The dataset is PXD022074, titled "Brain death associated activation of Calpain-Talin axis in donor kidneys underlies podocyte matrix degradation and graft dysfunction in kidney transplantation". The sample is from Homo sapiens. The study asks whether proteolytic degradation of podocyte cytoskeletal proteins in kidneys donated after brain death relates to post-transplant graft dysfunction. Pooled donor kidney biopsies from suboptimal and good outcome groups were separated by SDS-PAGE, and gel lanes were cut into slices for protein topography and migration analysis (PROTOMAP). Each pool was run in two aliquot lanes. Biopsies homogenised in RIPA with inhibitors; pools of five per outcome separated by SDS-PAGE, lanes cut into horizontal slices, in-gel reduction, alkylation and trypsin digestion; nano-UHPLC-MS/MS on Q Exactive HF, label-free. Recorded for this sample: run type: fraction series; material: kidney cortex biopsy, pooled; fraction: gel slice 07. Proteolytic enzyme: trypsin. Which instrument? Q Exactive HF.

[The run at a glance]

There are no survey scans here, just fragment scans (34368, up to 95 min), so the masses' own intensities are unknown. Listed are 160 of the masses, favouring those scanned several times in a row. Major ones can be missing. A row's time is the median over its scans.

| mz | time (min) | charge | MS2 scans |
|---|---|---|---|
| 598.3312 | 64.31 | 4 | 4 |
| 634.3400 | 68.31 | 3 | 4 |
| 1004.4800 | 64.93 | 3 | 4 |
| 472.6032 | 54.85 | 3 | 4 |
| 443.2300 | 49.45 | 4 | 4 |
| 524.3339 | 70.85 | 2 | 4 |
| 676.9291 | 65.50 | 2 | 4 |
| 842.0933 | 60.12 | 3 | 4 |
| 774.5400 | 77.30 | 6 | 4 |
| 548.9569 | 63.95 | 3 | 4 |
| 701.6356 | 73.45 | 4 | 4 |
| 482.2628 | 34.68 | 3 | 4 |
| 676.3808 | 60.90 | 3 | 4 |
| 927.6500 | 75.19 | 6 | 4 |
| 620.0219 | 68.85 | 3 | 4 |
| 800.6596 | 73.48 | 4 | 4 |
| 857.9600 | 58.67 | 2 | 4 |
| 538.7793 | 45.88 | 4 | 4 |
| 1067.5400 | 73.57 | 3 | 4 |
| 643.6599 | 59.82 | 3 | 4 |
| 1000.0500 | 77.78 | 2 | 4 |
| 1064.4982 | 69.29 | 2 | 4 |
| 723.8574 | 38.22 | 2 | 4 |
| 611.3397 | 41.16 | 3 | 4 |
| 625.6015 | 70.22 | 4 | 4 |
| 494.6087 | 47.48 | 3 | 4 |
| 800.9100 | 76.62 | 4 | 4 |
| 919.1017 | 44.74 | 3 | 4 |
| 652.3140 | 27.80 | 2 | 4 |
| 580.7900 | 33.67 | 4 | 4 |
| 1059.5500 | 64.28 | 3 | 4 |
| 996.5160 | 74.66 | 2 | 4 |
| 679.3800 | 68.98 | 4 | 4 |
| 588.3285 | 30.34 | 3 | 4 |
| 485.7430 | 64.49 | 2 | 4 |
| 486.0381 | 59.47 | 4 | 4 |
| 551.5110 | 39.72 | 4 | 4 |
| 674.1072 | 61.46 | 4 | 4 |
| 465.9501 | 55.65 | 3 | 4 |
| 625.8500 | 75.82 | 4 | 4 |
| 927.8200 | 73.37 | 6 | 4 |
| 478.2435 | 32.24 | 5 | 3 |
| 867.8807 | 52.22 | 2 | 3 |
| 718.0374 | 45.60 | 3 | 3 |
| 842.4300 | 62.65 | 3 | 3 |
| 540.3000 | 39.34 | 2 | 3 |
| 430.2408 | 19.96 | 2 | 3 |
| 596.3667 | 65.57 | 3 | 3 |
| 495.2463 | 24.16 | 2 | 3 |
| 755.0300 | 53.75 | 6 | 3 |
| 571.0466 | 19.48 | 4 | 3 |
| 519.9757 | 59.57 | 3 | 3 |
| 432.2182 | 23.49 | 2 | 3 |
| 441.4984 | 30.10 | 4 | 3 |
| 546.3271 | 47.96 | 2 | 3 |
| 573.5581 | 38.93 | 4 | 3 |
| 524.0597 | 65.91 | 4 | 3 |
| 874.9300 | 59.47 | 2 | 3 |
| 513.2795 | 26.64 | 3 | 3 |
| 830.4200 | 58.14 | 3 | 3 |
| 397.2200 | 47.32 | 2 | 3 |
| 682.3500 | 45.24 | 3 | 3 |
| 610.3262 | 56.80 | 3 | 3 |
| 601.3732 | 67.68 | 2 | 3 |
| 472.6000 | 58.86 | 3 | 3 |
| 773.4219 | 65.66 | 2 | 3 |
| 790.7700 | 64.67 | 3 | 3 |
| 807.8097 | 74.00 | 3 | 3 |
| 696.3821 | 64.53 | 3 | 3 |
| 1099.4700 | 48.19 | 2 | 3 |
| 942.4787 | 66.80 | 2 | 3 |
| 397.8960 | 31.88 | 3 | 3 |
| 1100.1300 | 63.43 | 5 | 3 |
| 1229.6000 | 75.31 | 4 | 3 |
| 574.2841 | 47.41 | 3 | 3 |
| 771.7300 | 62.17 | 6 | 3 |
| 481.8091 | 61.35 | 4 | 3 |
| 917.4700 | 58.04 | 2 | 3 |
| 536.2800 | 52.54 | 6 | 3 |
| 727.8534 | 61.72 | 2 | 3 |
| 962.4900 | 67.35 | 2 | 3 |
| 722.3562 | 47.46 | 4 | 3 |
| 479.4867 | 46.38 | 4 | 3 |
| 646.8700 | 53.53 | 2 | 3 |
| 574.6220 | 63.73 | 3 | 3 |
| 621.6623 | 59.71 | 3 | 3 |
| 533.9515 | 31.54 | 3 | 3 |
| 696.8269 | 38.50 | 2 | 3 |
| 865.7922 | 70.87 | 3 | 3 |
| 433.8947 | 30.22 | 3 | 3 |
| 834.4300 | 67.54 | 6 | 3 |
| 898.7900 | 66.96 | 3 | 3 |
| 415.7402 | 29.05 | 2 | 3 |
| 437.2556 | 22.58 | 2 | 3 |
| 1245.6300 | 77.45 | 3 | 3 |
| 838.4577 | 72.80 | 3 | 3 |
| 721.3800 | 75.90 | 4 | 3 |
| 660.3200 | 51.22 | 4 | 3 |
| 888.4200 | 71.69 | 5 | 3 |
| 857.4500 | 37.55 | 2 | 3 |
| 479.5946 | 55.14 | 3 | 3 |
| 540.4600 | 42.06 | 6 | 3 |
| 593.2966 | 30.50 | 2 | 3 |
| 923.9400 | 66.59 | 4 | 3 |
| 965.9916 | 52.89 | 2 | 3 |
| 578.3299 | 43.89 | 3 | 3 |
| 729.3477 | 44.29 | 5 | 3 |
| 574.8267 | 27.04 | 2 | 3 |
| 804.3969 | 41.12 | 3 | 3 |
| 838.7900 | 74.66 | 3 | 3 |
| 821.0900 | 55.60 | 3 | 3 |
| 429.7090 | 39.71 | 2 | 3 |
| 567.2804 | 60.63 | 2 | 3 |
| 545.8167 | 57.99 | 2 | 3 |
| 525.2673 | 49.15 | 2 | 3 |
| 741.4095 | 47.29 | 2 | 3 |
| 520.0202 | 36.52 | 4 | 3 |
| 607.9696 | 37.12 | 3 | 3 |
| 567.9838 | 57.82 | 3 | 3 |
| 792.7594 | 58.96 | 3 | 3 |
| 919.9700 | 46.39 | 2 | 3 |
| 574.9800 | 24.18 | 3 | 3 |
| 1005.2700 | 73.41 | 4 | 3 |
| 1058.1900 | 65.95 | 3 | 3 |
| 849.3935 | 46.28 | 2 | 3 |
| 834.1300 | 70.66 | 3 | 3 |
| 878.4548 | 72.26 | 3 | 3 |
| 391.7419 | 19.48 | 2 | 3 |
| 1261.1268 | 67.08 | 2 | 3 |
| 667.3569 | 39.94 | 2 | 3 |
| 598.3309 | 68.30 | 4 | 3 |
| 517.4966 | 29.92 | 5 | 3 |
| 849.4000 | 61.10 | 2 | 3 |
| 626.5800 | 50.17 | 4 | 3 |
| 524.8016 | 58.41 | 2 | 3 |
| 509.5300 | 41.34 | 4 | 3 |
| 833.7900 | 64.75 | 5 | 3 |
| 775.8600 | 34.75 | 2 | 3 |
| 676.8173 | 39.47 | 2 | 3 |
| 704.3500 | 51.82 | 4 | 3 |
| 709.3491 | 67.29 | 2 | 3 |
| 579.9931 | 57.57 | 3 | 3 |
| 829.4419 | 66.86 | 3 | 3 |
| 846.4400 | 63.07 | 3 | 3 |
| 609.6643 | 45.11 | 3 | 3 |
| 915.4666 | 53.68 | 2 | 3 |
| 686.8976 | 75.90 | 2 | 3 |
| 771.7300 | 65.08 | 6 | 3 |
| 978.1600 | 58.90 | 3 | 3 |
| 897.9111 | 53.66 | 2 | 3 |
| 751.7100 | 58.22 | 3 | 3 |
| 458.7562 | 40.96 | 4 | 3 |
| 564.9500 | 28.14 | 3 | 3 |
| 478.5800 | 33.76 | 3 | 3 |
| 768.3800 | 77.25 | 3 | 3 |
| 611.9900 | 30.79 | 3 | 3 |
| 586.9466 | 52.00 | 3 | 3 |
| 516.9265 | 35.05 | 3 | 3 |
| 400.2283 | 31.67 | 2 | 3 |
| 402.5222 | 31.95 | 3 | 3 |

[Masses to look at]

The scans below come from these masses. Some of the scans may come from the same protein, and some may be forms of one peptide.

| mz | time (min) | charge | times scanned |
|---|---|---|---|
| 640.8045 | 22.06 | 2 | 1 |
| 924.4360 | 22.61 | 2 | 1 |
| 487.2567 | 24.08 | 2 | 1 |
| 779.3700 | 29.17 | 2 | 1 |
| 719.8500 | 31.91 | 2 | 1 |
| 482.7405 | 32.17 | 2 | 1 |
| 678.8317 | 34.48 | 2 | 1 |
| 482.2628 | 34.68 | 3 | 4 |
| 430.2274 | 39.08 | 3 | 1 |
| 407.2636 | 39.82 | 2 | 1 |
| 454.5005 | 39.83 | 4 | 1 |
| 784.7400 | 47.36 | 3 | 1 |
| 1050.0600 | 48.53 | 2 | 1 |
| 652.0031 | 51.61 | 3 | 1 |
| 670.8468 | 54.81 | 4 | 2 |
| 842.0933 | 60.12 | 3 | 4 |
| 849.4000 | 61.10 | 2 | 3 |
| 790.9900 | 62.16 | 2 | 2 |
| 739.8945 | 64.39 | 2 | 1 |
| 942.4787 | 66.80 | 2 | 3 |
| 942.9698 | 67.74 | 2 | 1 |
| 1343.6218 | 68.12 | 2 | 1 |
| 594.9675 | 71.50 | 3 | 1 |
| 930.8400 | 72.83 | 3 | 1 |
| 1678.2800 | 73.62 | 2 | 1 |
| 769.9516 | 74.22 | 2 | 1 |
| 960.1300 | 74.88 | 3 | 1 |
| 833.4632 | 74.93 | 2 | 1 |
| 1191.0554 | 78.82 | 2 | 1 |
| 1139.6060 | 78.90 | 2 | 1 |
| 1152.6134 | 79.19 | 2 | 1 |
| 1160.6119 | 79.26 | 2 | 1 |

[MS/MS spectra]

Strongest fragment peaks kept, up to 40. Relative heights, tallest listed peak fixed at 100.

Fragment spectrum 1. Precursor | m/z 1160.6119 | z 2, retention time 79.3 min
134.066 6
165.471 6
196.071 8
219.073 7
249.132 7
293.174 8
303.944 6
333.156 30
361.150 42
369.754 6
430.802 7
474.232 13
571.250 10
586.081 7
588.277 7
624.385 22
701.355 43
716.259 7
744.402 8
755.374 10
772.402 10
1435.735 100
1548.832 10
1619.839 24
Fragment annotation: 624.385 y(6)+, 1435.735 y(13)+, 1548.832 y(14)+ +L, 1619.839 y(15)+ +A, 361.150 b(3)+ +[Acetyl]-NGF, 474.232 b(4)+ +L, 588.277 b(5)+ +N, 701.355 b(6)+ +L, 772.402 b(7)+ +A, 196.071 b(2)-H2O+, 571.250 b(5)-NH3+, 755.374 b(7)-NH3+, 333.156 a(3)+, 744.402 a(7)+
What it could be: {"[Acetyl]-NGFLNLALPFFGFSEPLAAPR": "35%"}
From: Ubiquitin-like modifier-activating enzyme 1 (UBA1, P22314), if the peptide is right

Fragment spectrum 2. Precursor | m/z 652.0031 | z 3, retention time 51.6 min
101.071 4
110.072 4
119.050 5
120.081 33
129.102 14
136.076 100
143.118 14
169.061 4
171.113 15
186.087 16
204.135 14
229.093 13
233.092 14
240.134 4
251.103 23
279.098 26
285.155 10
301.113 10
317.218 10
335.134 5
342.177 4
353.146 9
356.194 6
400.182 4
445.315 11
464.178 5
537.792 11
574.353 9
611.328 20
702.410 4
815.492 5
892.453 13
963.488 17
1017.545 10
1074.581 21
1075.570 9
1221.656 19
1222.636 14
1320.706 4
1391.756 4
Fragment annotation: 204.135 y(2)+ +GK, 317.218 y(3)+ +L, 445.315 y(4)+ +K, 574.353 y(5)+ +E, 702.410 y(6)+ +Q, 815.492 y(7)+ +L, 1017.545 y(9)+ +SD, 1074.581 y(10)+ +G, 537.792 y(10)++, 1221.656 y(11)+ +F, 611.328 y(11)++, 1320.706 y(12)+ +V, 1391.756 y(13)+ +A, 279.098 b(2)+ +YD, 464.178 b(4)+ +GQ, 129.102 y(1)-H2O+, 251.103 a(2)+, 143.118 int VA-CO, 171.113 int VA, 186.087 int GQ, 285.155 int GQV, 301.113 int DGQ, 356.194 int GQVA, 400.182 int DGQV, 101.071 Q immonium, 120.081 F immonium, 136.076 Y immonium
What it could be: {"YDGQVAVFGSDLQEKLGK": "99%"}
From: Ubiquitin-like modifier-activating enzyme 1 (UBA1, P22314)

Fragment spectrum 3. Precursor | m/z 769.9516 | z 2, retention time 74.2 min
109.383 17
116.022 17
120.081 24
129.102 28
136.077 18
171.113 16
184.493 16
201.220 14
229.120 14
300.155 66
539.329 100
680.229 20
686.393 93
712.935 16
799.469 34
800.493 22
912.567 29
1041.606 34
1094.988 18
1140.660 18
Fragment annotation: 539.329 y(5)+, 686.393 y(6)+ +F, 799.469 y(7)+ +L, 912.567 y(8)+ +L, 1041.606 y(9)+ +E, 1140.660 y(10)+ +V, 171.113 b(2)+ +LG, 300.155 b(3)+ +E, 120.081 F immonium
What it could be: {"LGEVVELLFPPVAR": "99%"}
From: Phosphatidate phosphatase LPIN3 (LPIN3, Q9BQK8)

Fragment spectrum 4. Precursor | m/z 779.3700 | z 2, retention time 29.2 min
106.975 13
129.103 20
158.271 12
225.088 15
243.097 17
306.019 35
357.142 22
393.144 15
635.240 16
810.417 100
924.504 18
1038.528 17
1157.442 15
Fragment annotation: 810.417 y(7)+, 1038.528 y(9)+ +DI, 243.097 b(2)+ +[Acetyl]-AE, 357.142 b(3)+ +N, 129.103 y(1)-H2O+, 225.088 b(2)-H2O+
What it could be: {"[Acetyl]-AENYDIPSADRHK": "40%"}
From: Ubiquitin-like modifier-activating enzyme 1 (UBA1, P22314), if the peptide is right

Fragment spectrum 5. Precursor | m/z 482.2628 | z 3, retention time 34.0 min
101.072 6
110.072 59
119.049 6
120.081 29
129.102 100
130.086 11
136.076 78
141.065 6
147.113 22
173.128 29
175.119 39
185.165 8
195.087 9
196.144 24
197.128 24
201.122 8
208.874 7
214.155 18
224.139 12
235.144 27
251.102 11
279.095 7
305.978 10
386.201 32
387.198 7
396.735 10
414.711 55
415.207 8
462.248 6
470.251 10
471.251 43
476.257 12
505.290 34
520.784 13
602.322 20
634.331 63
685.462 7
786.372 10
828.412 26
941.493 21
Fragment annotation: 175.119 y(1)+ +R, 505.290 y(4)+ +AMK, 634.331 y(5)+ +E, 386.201 y(6)++ +H, 828.412 y(7)+ +G, 414.711 y(7)++, 941.493 y(8)+ +L, 471.251 y(8)++, 520.784 y(9)++ +V, 602.322 y(10)++ +Y, 462.248 y(8)-H2O++, 224.139 b(2)-H2O+, 387.198 b(3)-H2O+, 101.072 a(1)+, 214.155 a(2)+, 476.257 precursor-H2O+++, 195.087 int GH, 110.072 H immonium, 136.076 Y immonium
What it could be: {"QLYVLGHEAMKR": "99%"}
From: Ubiquitin-like modifier-activating enzyme 1 (UBA1, P22314)

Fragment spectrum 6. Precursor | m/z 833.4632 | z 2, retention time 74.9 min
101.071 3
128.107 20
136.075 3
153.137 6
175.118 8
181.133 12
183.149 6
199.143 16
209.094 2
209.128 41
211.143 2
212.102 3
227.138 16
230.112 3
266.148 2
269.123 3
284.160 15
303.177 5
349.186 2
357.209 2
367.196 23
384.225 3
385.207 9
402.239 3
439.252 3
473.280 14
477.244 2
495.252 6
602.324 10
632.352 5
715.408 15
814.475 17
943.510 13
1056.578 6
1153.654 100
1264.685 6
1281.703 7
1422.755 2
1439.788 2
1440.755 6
Fragment annotation: 175.118 y(1)+ +R, 303.177 y(2)+ +Q, 473.280 y(4)+ +AV, 602.324 y(5)+ +E, 715.408 y(6)+ +L, 814.475 y(7)+ +V, 943.510 y(8)+ +E, 1153.654 y(10)+ +PL, 1281.703 y(11)+ +Q, 1439.788 y(13)+ +GT, 227.138 b(2)+ +[Acetyl]-LA, 284.160 b(3)+ +G, 385.207 b(4)+ +T, 1264.685 b(12)+, 632.352 y(11)-H2O++, 1422.755 y(13)-NH3+, 209.128 b(2)-H2O+, 266.148 b(3)-H2O+, 367.196 b(4)-H2O+, 495.252 b(5)-H2O+, 128.107 a(1)+, 199.143 a(2)+, 357.209 a(4)+, 183.149 int PL-CO, 211.143 int PL, 212.102 int TQ-H2O, 230.112 int TQ, 439.252 int PLEV, 101.071 Q immonium
What it could be: {"[Acetyl]-LAGTQPLEVLEAVQR": "85%"}
From: Ubiquitin-like modifier-activating enzyme 1 (UBA1, P22314)

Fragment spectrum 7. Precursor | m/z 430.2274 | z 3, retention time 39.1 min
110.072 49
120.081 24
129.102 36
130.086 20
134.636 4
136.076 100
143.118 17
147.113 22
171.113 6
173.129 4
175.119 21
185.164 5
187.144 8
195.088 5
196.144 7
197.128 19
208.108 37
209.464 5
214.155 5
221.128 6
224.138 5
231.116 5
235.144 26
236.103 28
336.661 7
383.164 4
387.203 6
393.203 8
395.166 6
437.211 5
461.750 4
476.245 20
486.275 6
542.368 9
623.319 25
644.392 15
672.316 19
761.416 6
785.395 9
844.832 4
Relative to scan 5, this peptide measures about 156.11 Da lighter. Shifted by that mass, divided by the ion's charge: scan 5's y(7)+ to 672.316 (y(6)+ here), y(7)++ to 336.661 (y(6)++ here), y(8)+ to 785.395 (y(7)+ here), y(8)++ to 393.203 (y(7)++ here).
Fragment annotation: 147.113 y(1)+ +K, 672.316 y(6)+, 336.661 y(6)++, 785.395 y(7)+ +L, 393.203 y(7)++, 129.102 y(1)-H2O+, 130.086 y(1)-NH3+, 224.138 b(2)-H2O+, 387.203 b(3)-H2O+, 486.275 b(4)-H2O+, 214.155 a(2)+, 143.118 int LG-CO, 171.113 int LG, 195.088 int GH, 395.166 int GHEA, 110.072 H immonium, 136.076 Y immonium
What it could be: {"QLYVLGHEAMK": "90%"}
From: Ubiquitin-like modifier-activating enzyme 1 (UBA1, P22314)

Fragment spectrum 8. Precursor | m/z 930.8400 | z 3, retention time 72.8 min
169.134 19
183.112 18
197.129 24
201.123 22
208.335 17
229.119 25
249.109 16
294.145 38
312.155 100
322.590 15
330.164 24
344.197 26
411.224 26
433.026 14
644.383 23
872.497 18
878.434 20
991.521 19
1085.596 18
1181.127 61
Fragment annotation: 644.383 y(6)+, 872.497 y(8)+ +VE, 1181.127 y(20)++, 229.119 b(2)+ +EV, 330.164 b(3)+ +T, 312.155 b(3)-H2O+, 411.224 b(4)-H2O+, 201.123 a(2)+, 169.134 int VP-CO, 197.129 int VP, 344.197 int PVF
What it could be: {"EVTVPVFYPTEKVWLEVEPVGMLK isolated at M+1": "60%"}
From: Cell surface glycoprotein MUC18 (MCAM, P43121), if the peptide is right

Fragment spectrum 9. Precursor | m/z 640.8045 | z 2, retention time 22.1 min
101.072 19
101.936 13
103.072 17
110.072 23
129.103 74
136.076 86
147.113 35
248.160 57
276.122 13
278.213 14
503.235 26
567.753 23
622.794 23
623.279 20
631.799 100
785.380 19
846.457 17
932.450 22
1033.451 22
Fragment annotation: 147.113 y(1)+ +K, 248.160 y(2)+ +T, 932.450 y(7)+, 1033.451 b(8)+, 567.753 b(9)++ +T, 129.103 y(1)-H2O+, 631.799 precursor-H2O++, 101.072 Q immonium, 110.072 H immonium, 136.076 Y immonium
What it could be: {"YGQFDREHTK": "90%"}
From: Cadherin-5 (CDH5, P33151)

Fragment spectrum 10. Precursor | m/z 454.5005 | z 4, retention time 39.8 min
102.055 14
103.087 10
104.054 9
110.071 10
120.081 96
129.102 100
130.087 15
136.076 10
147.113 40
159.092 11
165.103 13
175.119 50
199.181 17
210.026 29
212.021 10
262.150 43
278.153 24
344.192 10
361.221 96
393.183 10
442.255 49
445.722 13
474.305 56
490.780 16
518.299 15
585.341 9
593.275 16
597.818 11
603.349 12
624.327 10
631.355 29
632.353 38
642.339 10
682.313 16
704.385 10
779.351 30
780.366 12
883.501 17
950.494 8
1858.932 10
Fragment annotation: 175.119 y(1)+ +R, 262.150 y(2)+ +S, 361.221 y(3)+ +V, 474.305 y(4)+ +I, 603.349 y(5)+ +E, 704.385 y(6)+ +T, 883.501 b(7)+, 442.255 b(7)++, 490.780 b(8)++ +P, 344.192 y(3)-NH3+, 585.341 y(5)-H2O+, 597.818 b(10)-H2O++, 102.055 E immonium, 104.054 M immonium
What it could be: {"LKERLDQPMTEIVSR": "98%"}
From: Ubiquitin-like modifier-activating enzyme 1 (UBA1, P22314)

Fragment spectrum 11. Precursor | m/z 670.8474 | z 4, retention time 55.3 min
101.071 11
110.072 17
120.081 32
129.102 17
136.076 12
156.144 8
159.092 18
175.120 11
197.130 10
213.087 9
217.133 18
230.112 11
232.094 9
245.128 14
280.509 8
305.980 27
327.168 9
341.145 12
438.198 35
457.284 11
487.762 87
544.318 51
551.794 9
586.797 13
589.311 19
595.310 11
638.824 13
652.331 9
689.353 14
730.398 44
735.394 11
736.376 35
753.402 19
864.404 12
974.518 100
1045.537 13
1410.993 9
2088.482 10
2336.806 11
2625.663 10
Fragment annotation: 175.120 y(1)+ +R, 457.284 y(4)+ +GPK, 544.318 y(5)+ +S, 730.398 y(6)+ +W, 974.518 y(8)+ +PF, 487.762 y(8)++, 1045.537 y(9)+ +A, 551.794 y(10)++ +G, 595.310 y(11)++ +S, 638.824 y(12)++ +S, 689.353 y(13)++ +T, 753.402 b(6)+, 652.331 b(11)++, 589.311 b(5)-NH3+, 735.394 b(6)-H2O+, 736.376 b(6)-NH3+, 586.797 b(10)-H2O++, 101.071 a(1)+, 213.087 int PD, 217.133 int FP-CO, 232.094 int SSG, 245.128 int FP, 341.145 int PDQ, 438.198 int PPDQ, 110.072 H immonium, 120.081 F immonium, 159.092 W immonium
What it could be: {"QLLHNFPPDQLTSSGAPFWSGPKR": "90%"}
From: Ubiquitin-like modifier-activating enzyme 1 (UBA1, P22314)

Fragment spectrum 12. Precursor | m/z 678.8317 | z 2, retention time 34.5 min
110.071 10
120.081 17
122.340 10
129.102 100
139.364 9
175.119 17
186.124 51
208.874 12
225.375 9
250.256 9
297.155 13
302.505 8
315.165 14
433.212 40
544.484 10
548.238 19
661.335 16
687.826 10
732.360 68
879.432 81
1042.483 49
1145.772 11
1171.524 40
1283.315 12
Fragment annotation: 175.119 y(1)+ +R, 433.212 y(4)+ +NSG, 548.238 y(5)+ +D, 661.335 y(6)+ +I, 732.360 y(7)+ +A, 879.432 y(8)+ +F, 1042.483 y(9)+ +Y, 1171.524 y(10)+ +E, 186.124 b(2)+ +GK, 315.165 b(3)+ +E, 297.155 b(3)-H2O+, 120.081 F immonium
What it could be: {"GKEYFAIDNSGR": "99%"}
From: Cadherin-5 (CDH5, P33151)

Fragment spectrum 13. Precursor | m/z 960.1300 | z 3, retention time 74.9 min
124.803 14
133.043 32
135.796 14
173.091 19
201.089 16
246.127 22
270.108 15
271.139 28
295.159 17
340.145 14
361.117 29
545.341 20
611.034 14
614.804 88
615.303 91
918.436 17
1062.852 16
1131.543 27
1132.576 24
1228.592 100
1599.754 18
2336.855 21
Fragment annotation: 545.341 y(4)+, 1131.543 y(9)+, 1228.592 y(10)+ +P, 614.804 y(10)++, 1599.754 y(13)+ +IEE, 201.089 b(2)+ +AE, 361.117 b(3)+ +C[Carbamidomethyl], 173.091 a(2)+, 133.043 C(cam) immonium, 615.303 y(10)++ isotope
What it could be: {"AEC[Carbamidomethyl]LEDLVSFIIEEPPQDMDEKIR isolated at M+2": "90%"}
From: Serine/threonine-protein phosphatase 6 regulatory subunit 3 (PPP6R3, Q5H9R7)

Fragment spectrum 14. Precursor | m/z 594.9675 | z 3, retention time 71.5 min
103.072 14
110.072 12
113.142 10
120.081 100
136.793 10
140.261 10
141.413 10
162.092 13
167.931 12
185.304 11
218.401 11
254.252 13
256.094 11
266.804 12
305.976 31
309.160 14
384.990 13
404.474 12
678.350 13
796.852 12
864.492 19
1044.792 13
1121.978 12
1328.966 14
Fragment annotation: no assignments
What it could be: no peptide assigned

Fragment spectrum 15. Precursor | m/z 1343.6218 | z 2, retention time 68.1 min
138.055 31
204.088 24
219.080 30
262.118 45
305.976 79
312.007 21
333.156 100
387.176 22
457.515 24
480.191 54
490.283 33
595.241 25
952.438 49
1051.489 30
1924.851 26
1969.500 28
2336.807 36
Fragment annotation: 490.283 y(4)+, 952.438 y(8)+, 1051.489 y(9)+ +V, 262.118 b(2)+ +NF, 333.156 b(3)+ +A, 480.191 b(4)+ +M[Oxidation], 219.080 int AM[Oxidation]
What it could be: {"NFAM[Oxidation]IGLGC[Carbamidomethyl]GEGGEIIVTDMDTIEK": "90%"}
From: Ubiquitin-like modifier-activating enzyme 1 (UBA1, P22314)

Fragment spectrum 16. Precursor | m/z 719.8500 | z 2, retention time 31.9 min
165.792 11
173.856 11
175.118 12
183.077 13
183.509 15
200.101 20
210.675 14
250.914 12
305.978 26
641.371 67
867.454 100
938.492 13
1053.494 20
Fragment annotation: 175.118 y(1)+ +R, 641.371 y(6)+, 867.454 y(8)+ +PE, 938.492 y(9)+ +A, 200.101 b(2)+ +AQ, 183.077 b(2)-NH3+
What it could be: {"AQDADAPEPGLQAR": "90%"}
From: Rho guanine nucleotide exchange factor 15 (ARHGEF15, O94989)

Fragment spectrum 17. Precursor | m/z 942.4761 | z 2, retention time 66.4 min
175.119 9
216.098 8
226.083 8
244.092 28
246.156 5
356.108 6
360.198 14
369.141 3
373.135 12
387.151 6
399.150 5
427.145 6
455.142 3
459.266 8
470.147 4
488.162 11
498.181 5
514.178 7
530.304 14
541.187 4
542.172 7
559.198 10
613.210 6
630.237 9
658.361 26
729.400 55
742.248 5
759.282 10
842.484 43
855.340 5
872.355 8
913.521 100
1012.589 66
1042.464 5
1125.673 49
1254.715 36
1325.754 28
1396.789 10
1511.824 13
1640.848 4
Fragment annotation: 175.119 y(1)+ +R, 246.156 y(2)+ +A, 360.198 y(3)+ +N, 459.266 y(4)+ +V, 530.304 y(5)+ +A, 658.361 y(6)+ +Q, 729.400 y(7)+ +A, 842.484 y(8)+ +L, 913.521 y(9)+ +A, 1012.589 y(10)+ +V, 1125.673 y(11)+ +L, 1254.715 y(12)+ +E, 1325.754 y(13)+ +A, 1396.789 y(14)+ +A, 1511.824 y(15)+ +D, 1640.848 y(16)+ +E, 244.092 b(2)+ +NE, 373.135 b(3)+ +E, 488.162 b(4)+ +D, 559.198 b(5)+ +A, 630.237 b(6)+ +A, 759.282 b(7)+ +E, 872.355 b(8)+ +L, 1042.464 b(10)+ +VA, 226.083 b(2)-H2O+, 356.108 b(3)-NH3+, 470.147 b(4)-H2O+, 541.187 b(5)-H2O+, 542.172 b(5)-NH3+, 613.210 b(6)-NH3+, 742.248 b(7)-NH3+, 855.340 b(8)-NH3+, 216.098 a(2)+, 387.151 int EDAA
What it could be: {"NEEDAAELVALAQAVNAR": "99%"}
From: Ubiquitin-like modifier-activating enzyme 1 (UBA1, P22314)

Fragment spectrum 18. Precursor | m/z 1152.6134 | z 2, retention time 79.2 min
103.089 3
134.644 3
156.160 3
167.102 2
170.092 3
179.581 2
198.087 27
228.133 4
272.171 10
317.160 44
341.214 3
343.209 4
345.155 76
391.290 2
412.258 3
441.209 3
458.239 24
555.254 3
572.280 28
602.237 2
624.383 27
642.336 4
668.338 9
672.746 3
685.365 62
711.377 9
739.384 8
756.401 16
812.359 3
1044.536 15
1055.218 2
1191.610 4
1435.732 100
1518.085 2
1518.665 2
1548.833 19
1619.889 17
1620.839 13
Fragment annotation: 272.171 y(2)+ +PR, 343.209 y(3)+ +A, 624.383 y(6)+ +PLA, 1044.536 y(10)+, 1191.610 y(11)+ +F, 1435.732 y(13)+ +PF, 1548.833 y(14)+ +L, 198.087 b(2)+ +[Delta:H(2)C(2)]-NG, 345.155 b(3)+ +F, 458.239 b(4)+ +L, 572.280 b(5)+ +N, 685.365 b(6)+ +L, 756.401 b(7)+ +A, 441.209 b(4)-NH3+, 555.254 b(5)-NH3+, 668.338 b(6)-NH3+, 739.384 b(7)-NH3+, 170.092 a(2)+, 317.160 a(3)+, 228.133 int LN
What it could be: {"[Delta:H(2)C(2)]-NGFLNLALPFFGFSEPLAAPR": "80%"}
From: Ubiquitin-like modifier-activating enzyme 1 (UBA1, P22314), if the peptide is right

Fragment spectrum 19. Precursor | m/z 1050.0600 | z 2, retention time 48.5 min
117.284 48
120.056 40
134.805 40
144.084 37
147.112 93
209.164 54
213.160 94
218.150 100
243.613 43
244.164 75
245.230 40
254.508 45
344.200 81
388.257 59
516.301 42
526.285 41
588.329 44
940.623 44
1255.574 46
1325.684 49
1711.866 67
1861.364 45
Fragment annotation: 147.112 y(1)+ +K, 218.150 y(2)+ +A, 388.257 y(4)+ +VA, 588.329 y(6)+ +AE, 213.160 b(2)+ +VI, 344.200 b(3)+ +M, 1325.684 b(12)+, 1711.866 b(16)+
What it could be: {"VIMIVTDGRPQDSVAEVAAK": "90%"}
From: Matrilin-2 (MATN2, O00339)

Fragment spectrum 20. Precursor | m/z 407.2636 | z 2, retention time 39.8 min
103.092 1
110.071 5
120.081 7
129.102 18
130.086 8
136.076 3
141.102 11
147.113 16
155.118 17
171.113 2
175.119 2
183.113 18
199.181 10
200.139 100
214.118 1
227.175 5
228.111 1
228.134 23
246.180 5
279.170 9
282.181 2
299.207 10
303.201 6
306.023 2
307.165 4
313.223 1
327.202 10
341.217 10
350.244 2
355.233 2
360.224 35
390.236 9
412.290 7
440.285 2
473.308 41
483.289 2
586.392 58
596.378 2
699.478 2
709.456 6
Fragment annotation: 147.113 y(1)+ +K, 246.180 y(2)+ +V, 303.201 y(3)+ +G, 360.224 y(4)+ +G, 473.308 y(5)+ +L, 586.392 y(6)+ +I, 699.478 y(7)+ +I, 350.244 y(7)++, 228.134 b(2)+ +NI, 341.217 b(3)+ +I, 129.102 y(1)-H2O+, 130.086 y(1)-NH3+, 200.139 a(2)+, 313.223 a(3)+, 171.113 int LG, 199.181 int II-CO, 214.118 int GGV, 227.175 int II, 327.202 int LGGV
What it could be: {"NIILGGVK": "99%"}
From: Ubiquitin-like modifier-activating enzyme 1 (UBA1, P22314)

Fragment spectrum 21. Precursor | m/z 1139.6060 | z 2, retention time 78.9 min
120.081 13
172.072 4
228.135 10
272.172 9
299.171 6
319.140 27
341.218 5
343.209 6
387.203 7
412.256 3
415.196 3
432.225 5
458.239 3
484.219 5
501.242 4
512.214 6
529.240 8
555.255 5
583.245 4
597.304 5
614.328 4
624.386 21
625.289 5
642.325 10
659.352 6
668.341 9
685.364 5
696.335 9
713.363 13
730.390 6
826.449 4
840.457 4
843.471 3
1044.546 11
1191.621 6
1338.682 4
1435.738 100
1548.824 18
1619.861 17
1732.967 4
Fragment annotation: 272.172 y(2)+ +PR, 343.209 y(3)+ +A, 624.386 y(6)+ +PLA, 840.457 y(8)+ +SE, 1044.546 y(10)+ +GF, 1191.621 y(11)+ +F, 1338.682 y(12)+ +F, 1435.738 y(13)+ +P, 1548.824 y(14)+ +L, 1619.861 y(15)+ +A, 172.072 b(2)+ +NG, 319.140 b(3)+ +F, 432.225 b(4)+ +L, 659.352 b(6)+ +NL, 730.390 b(7)+ +A, 843.471 b(8)+ +L, 415.196 b(4)-NH3+, 529.240 b(5)-NH3+, 642.325 b(6)-NH3+, 713.363 b(7)-NH3+, 826.449 b(8)-NH3+, 228.135 int LN, 299.171 int NLA, 341.218 int LNL, 412.256 int LNLA, 120.081 F immonium
What it could be: {"NGFLNLALPFFGFSEPLAAPR": "99%"}
From: Ubiquitin-like modifier-activating enzyme 1 (UBA1, P22314)

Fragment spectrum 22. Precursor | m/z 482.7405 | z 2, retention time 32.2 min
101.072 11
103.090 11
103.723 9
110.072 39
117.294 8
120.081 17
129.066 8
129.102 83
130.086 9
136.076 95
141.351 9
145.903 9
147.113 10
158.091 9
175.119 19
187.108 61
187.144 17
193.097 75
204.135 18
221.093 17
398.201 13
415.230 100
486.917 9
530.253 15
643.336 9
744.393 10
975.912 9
Fragment annotation: 147.113 y(1)+ +K, 204.135 y(2)+ +G, 415.230 y(4)+ +PN, 530.253 y(5)+ +D, 643.336 y(6)+ +L, 744.393 y(7)+ +T, 221.093 b(2)+ +GY, 129.102 y(1)-H2O+, 130.086 y(1)-NH3+, 187.108 y(2)-NH3+, 398.201 y(4)-NH3+, 193.097 a(2)+, 136.076 Y immonium
What it could be: {"GYTLDPNGK": "99%"}
From: Matrilin-2 (MATN2, O00339)

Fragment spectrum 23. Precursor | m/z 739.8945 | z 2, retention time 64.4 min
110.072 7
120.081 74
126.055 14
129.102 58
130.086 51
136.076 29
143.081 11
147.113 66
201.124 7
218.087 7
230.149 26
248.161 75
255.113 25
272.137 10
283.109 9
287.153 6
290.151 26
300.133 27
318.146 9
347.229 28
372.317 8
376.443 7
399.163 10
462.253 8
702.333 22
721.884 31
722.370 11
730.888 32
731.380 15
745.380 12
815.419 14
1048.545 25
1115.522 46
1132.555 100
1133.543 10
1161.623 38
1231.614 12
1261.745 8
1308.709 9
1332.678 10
Fragment annotation: 147.113 y(1)+ +K, 248.161 y(2)+ +T, 347.229 y(3)+ +V, 462.253 y(4)+ +D, 745.380 y(6)+ +PW, 1048.545 y(8)+ +FR, 1161.623 y(9)+ +L, 1308.709 y(10)+ +F, 318.146 b(2)+ +[Acetyl]-QF, 1132.555 b(8)+, 1231.614 b(9)+ +V, 1332.678 b(10)+ +T, 129.102 y(1)-H2O+, 130.086 y(1)-NH3+, 230.149 y(2)-H2O+, 300.133 b(2)-H2O+, 1115.522 b(8)-NH3+, 143.081 a(1)+, 290.151 a(2)+, 730.888 precursor-H2O++, 731.380 precursor-NH3++, 201.124 int VT, 399.163 int PWD, 120.081 F immonium
What it could be: {"[Acetyl]-QFLFRPWDVTK": "70%"}
From: Ubiquitin-like modifier-activating enzyme 1 (UBA1, P22314), if the peptide is right

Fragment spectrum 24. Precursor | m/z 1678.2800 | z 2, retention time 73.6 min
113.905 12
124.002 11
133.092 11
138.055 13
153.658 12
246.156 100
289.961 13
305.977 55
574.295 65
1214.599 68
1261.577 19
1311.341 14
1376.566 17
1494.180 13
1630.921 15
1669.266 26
Fragment annotation: 246.156 y(2)+ +AR, 574.295 y(5)+ +NVD, 1214.599 y(12)+, 1261.577 b(11)+, 1669.266 precursor-NH3++
What it could be: {"VGPDTERIYDDDFFQNLDGVANALDNVDAR isolated at M+1": "30%", "VGPDTERIYDDDFFQN[Deamidated]LDGVANALDNVDAR": "15%", "VGPDTERIYDDDFFQ[Deamidated]NLDGVANALDNVDAR": "15%"}
From: Ubiquitin-like modifier-activating enzyme 1 (UBA1, P22314), if the peptide is right

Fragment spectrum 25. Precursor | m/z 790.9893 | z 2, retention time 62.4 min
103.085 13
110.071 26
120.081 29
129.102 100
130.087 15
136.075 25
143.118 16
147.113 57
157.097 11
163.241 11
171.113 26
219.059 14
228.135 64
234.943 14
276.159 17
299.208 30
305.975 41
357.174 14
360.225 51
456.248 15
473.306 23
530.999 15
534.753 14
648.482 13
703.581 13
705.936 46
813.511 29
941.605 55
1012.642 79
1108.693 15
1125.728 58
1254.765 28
Against scan 20, this peptide measures about 767.45 Da heavier. The peaks in common include scan 20's y(1)+, y(4)+ and y(5)+. Moved by the same mass: that scan's b(3)+ to 1108.693 (b(11)+ here).
Fragment annotation: 147.113 y(1)+ +K, 360.225 y(4)+ +GGV, 473.306 y(5)+ +L, 813.511 y(8)+ +NII, 941.605 y(9)+ +K, 1012.642 y(10)+ +A, 1125.728 y(11)+ +I, 1254.765 y(12)+ +E, 705.936 y(14)++ +GV, 171.113 b(2)+ +GL, 228.135 b(3)+ +G, 456.248 b(5)+ +VE, 1108.693 b(11)+, 129.102 y(1)-H2O+, 130.087 y(1)-NH3+, 143.118 a(2)+, 157.097 int GV
What it could be: {"GLGVEIAKNIILGGVK": "99%"}
From: Ubiquitin-like modifier-activating enzyme 1 (UBA1, P22314)

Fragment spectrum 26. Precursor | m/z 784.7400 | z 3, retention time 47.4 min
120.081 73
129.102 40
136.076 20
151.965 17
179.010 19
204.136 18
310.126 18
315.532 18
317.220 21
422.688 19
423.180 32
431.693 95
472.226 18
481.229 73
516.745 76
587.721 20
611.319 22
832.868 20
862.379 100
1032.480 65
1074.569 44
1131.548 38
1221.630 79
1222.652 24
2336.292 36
Compared with scan 2, the neutral mass is about 398.21 Da heavier. The peaks in common include that scan's y(2)+, y(3)+, y(10)+, y(11)+ and y(11)++. Moved by the same mass: scan 2's b(4)+ to 862.379 (b(7)+ here).
Fragment annotation: 204.136 y(2)+ +GK, 317.220 y(3)+ +L, 1074.569 y(10)+, 1221.630 y(11)+ +F, 611.319 y(11)++, 862.379 b(7)+, 431.693 b(7)++, 481.229 b(8)++ +V, 1032.480 b(9)+ +A, 516.745 b(9)++, 1131.548 b(10)+ +V, 129.102 y(1)-H2O+, 422.688 b(7)-H2O++, 423.180 b(7)-NH3++, 472.226 b(8)-H2O++, 120.081 F immonium, 136.076 Y immonium
What it could be: {"QNRYDGQVAVFGSDLQEKLGK": "90%"}
From: Ubiquitin-like modifier-activating enzyme 1 (UBA1, P22314)

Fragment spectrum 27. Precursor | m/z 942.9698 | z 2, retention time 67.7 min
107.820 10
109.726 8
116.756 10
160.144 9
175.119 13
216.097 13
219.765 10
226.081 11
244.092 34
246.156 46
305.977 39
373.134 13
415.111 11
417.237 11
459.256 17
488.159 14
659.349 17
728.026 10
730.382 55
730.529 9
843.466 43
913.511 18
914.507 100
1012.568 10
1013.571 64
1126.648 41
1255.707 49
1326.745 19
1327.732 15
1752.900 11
Against scan 17, this peptide measures about 0.99 Da heavier. The peaks in common include scan 17's b(2)+, b(3)+, b(4)+, y(1)+ and y(2)+. Shifted by that mass: scan 17's y(6)+ to 659.349, y(7)+ to 730.382, y(8)+ to 843.466, y(9)+ to 914.507, y(10)+ to 1013.571.
Fragment annotation: 175.119 y(1)+ +R, 246.156 y(2)+ +A, 659.349 y(6)+, 730.382 y(7)+ +A, 843.466 y(8)+ +L, 914.507 y(9)+ +A, 1013.571 y(10)+ +V, 1126.648 y(11)+ +L, 1255.707 y(12)+ +E, 1326.745 y(13)+ +A, 244.092 b(2)+ +NE, 373.134 b(3)+ +E, 488.159 b(4)+ +D, 226.081 b(2)-H2O+, 216.097 a(2)+
What it could be: {"NEEDAAELVALAQAVN[Deamidated]AR": "98%"}
From: Ubiquitin-like modifier-activating enzyme 1 (UBA1, P22314)

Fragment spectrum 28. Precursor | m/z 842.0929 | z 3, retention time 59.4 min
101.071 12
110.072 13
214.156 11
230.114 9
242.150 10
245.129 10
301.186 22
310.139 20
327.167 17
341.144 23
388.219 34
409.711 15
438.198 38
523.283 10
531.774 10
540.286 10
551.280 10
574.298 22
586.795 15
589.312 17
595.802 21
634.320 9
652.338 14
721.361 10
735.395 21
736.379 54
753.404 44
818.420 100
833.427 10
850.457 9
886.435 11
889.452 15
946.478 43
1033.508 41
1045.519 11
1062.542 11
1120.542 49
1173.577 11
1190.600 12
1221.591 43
Compared with scan 11, the neutral mass is about 156.10 Da lighter. Shared peaks include scan 11's b(6)+ and b(11)++. Moved by the same mass, divided by the ion's charge: scan 11's y(4)+ to 301.186 (y(3)+ here), y(5)+ to 388.219 (y(4)+ here), y(6)+ to 574.298 (y(5)+ here), y(8)+ to 818.420 (y(7)+ here), y(8)++ to 409.711 (y(7)++ here).
Fragment annotation: 301.186 y(3)+ +GPK, 388.219 y(4)+ +S, 574.298 y(5)+ +W, 721.361 y(6)+ +F, 818.420 y(7)+ +P, 409.711 y(7)++, 889.452 y(8)+ +A, 946.478 y(9)+ +G, 1033.508 y(10)+ +S, 1120.542 y(11)+ +S, 1221.591 y(12)+ +T, 886.435 y(17)++, 242.150 b(2)+ +QL, 753.404 b(6)+, 850.457 b(7)+ +P, 1062.542 b(9)+ +PD, 531.774 b(9)++, 1190.600 b(10)+ +Q, 595.802 b(10)++, 652.338 b(11)++ +L, 589.312 b(5)-NH3+, 735.395 b(6)-H2O+, 736.379 b(6)-NH3+, 833.427 b(7)-NH3+, 1045.519 b(9)-NH3+, 1173.577 b(10)-NH3+, 586.795 b(10)-H2O++, 101.071 a(1)+, 214.156 a(2)+, 245.129 int FP, 310.139 int PPD, 341.144 int PDQ, 438.198 int PPDQ, 551.280 int PPDQL, 110.072 H immonium
What it could be: {"QLLHNFPPDQLTSSGAPFWSGPK": "99%"}
From: Ubiquitin-like modifier-activating enzyme 1 (UBA1, P22314)

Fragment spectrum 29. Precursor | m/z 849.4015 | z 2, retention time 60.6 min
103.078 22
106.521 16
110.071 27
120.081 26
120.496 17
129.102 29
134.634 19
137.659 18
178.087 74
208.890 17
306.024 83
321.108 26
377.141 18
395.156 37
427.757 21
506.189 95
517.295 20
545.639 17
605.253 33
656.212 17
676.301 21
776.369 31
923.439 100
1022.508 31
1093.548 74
Fragment annotation: 517.295 y(4)+, 776.369 y(7)+ +GSD, 923.439 y(8)+ +F, 1022.508 y(9)+ +V, 1093.548 y(10)+ +A, 321.108 b(2)+ +[Acetyl]-YD, 506.189 b(4)+ +GQ, 605.253 b(5)+ +V, 676.301 b(6)+ +A, 129.102 y(1)-H2O+, 178.087 a(1)+, 120.081 F immonium
What it could be: {"[Acetyl]-YDGQVAVFGSDLQEK": "90%"}
From: Ubiquitin-like modifier-activating enzyme 1 (UBA1, P22314)

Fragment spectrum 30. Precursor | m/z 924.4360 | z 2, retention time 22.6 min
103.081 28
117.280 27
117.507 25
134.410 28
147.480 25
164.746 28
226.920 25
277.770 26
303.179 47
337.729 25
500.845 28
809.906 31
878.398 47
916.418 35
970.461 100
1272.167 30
Fragment annotation: 303.179 y(2)+ +QR, 878.398 y(7)+, 970.461 b(9)+
What it could be: {"VRQGQGQSEPGEYEQR": "60%"}
From: Cell surface glycoprotein MUC18 (MCAM, P43121), if the peptide is right

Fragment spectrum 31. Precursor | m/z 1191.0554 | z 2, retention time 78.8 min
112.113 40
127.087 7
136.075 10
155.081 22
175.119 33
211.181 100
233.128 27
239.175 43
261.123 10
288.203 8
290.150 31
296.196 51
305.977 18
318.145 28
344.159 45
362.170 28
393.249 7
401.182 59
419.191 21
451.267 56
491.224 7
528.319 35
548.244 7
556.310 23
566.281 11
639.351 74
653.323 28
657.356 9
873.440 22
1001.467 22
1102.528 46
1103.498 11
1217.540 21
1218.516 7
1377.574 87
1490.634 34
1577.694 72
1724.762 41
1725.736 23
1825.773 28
Fragment annotation: 175.119 y(1)+ +R, 288.203 y(2)+ +I, 451.267 y(3)+ +Y, 653.323 y(5)+ +SD, 1001.467 y(8)+ +SNF, 1102.528 y(9)+ +T, 1217.540 y(10)+ +D, 1377.574 y(11)+ +C[Carbamidomethyl], 1490.634 y(12)+ +I, 1577.694 y(13)+ +S, 1724.762 y(14)+ +F, 239.175 b(2)+ +[Delta:H(2)C(2)]-VL, 296.196 b(3)+ +G, 393.249 b(4)+ +P, 556.310 b(5)+ +Y, 657.356 b(6)+ +T, 639.351 b(6)-H2O+, 873.440 b(8)-H2O+, 211.181 a(2)+, 528.319 a(5)+, 127.087 int GP-CO, 155.081 int GP, 233.128 int PY-CO, 261.123 int PY, 318.145 int GPY, 344.159 int PYT-H2O, 362.170 int PYT, 419.191 int GPYT, 136.075 Y immonium
What it could be: {"[Delta:H(2)C(2)]-VLGPYTFSIC[Carbamidomethyl]DTSNFSDYIR": "85%"}
From: Ubiquitin-like modifier-activating enzyme 1 (UBA1, P22314)

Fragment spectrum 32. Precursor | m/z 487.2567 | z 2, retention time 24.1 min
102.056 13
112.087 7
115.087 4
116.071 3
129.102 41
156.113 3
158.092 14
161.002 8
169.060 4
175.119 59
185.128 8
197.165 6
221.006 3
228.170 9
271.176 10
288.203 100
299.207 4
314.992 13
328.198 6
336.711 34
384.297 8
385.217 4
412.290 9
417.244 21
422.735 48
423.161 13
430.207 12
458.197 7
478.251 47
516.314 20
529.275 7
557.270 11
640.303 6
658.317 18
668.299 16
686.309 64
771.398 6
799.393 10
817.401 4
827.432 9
Fragment annotation: 175.119 y(1)+ +R, 288.203 y(2)+ +I, 417.244 y(3)+ +E, 516.314 y(4)+ +V, 336.711 y(5)++ +R, 422.735 y(7)++ +GD, 458.197 b(4)+, 557.270 b(5)+ +V, 686.309 b(6)+ +E, 799.393 b(7)+ +I, 158.092 y(1)-NH3+, 271.176 y(2)-NH3+, 328.198 y(5)-NH3++, 385.217 y(6)-H2O++, 827.432 y(7)-NH3+, 169.060 b(2)-H2O+, 668.299 b(6)-H2O+, 102.056 a(1)+, 430.207 a(4)+, 529.275 a(5)+, 658.317 a(6)+, 771.398 a(7)+, 478.251 precursor-H2O++, 112.087 R-NH3 immonium
What it could be: {"EGDRVEIR": "99%"}
From: Cell surface glycoprotein MUC18 (MCAM, P43121)

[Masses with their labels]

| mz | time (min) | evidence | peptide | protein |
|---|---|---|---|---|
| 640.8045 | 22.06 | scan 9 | YGQFDREHTK | CDH5 |
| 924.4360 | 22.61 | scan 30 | VRQGQGQSEPGEYEQR (uncertain) | MCAM, if the peptide is right |
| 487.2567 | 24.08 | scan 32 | EGDRVEIR | MCAM |
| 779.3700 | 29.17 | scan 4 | [Acetyl]-AENYDIPSADRHK (only a guess) | UBA1, if the peptide is right |
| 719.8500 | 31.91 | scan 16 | AQDADAPEPGLQAR | ARHGEF15 |
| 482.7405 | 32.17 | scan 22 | GYTLDPNGK | MATN2 |
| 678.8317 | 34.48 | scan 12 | GKEYFAIDNSGR | CDH5 |
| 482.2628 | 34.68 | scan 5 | QLYVLGHEAMKR | UBA1 |
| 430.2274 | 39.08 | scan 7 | QLYVLGHEAMK | UBA1 |
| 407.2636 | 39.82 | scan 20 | NIILGGVK | UBA1 |
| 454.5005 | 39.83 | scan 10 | LKERLDQPMTEIVSR | UBA1 |
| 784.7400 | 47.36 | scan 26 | QNRYDGQVAVFGSDLQEKLGK | UBA1 |
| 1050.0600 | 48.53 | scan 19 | VIMIVTDGRPQDSVAEVAAK | MATN2 |
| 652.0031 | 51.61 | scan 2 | YDGQVAVFGSDLQEKLGK | UBA1 |
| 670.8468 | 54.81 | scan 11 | QLLHNFPPDQLTSSGAPFWSGPKR | UBA1 |
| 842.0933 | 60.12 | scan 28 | QLLHNFPPDQLTSSGAPFWSGPK | UBA1 |
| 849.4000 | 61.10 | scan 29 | [Acetyl]-YDGQVAVFGSDLQEK | UBA1 |
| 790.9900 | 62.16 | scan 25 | GLGVEIAKNIILGGVK | UBA1 |
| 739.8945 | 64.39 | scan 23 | [Acetyl]-QFLFRPWDVTK (uncertain) | UBA1, if the peptide is right |
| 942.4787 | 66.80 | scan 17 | NEEDAAELVALAQAVNAR | UBA1 |
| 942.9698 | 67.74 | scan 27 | NEEDAAELVALAQAVN[Deamidated]AR | UBA1 |
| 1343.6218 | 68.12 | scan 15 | NFAM[Oxidation]IGLGC[Carbamidomethyl]GEGGEIIVTDMDTIEK | UBA1 |
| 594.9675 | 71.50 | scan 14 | not assigned | - |
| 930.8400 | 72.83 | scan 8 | EVTVPVFYPTEKVWLEVEPVGMLK isolated at M+1 (uncertain) | MCAM, if the peptide is right |
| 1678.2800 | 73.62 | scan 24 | VGPDTERIYDDDFFQNLDGVANALDNVDAR isolated at M+1 (only a guess) | UBA1, if the peptide is right |
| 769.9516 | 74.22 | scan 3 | LGEVVELLFPPVAR | LPIN3 |
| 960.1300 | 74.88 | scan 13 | AEC[Carbamidomethyl]LEDLVSFIIEEPPQDMDEKIR isolated at M+2 | PPP6R3 |
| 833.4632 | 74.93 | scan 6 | [Acetyl]-LAGTQPLEVLEAVQR | UBA1 |
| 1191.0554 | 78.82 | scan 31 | [Delta:H(2)C(2)]-VLGPYTFSIC[Carbamidomethyl]DTSNFSDYIR | UBA1 |
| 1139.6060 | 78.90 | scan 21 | NGFLNLALPFFGFSEPLAAPR | UBA1 |
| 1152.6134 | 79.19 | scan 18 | [Delta:H(2)C(2)]-NGFLNLALPFFGFSEPLAAPR (uncertain) | UBA1, if the peptide is right |
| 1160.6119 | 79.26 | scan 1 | [Acetyl]-NGFLNLALPFFGFSEPLAAPR (only a guess) | UBA1, if the peptide is right |

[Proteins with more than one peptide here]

- Scans 2, 5, 6, 7, 10, 11, 15, 17, 20, 21, 25, 26, 27, 28, 29 and 31: 15 peptides of Ubiquitin-like modifier-activating enzyme 1 (UBA1, P22314). These scans cover residues 58-69, 82-97, 269-288, 351-368, 448-468, 486-510, 679-693, 724-747, 924-944 and 1007-1021 of its 1058 residues. Scans 1, 4, 18, 23 and 24 may belong here too.
- Scans 9 and 12: 2 peptides of Cadherin-5 (CDH5, P33151). These scans cover residues 196-207 and 540-549 of its 784 residues.
- Scans 19 and 22: 2 peptides of Matrilin-2 (MATN2, O00339). These scans cover residues 164-183 and 431-439 of its 956 residues.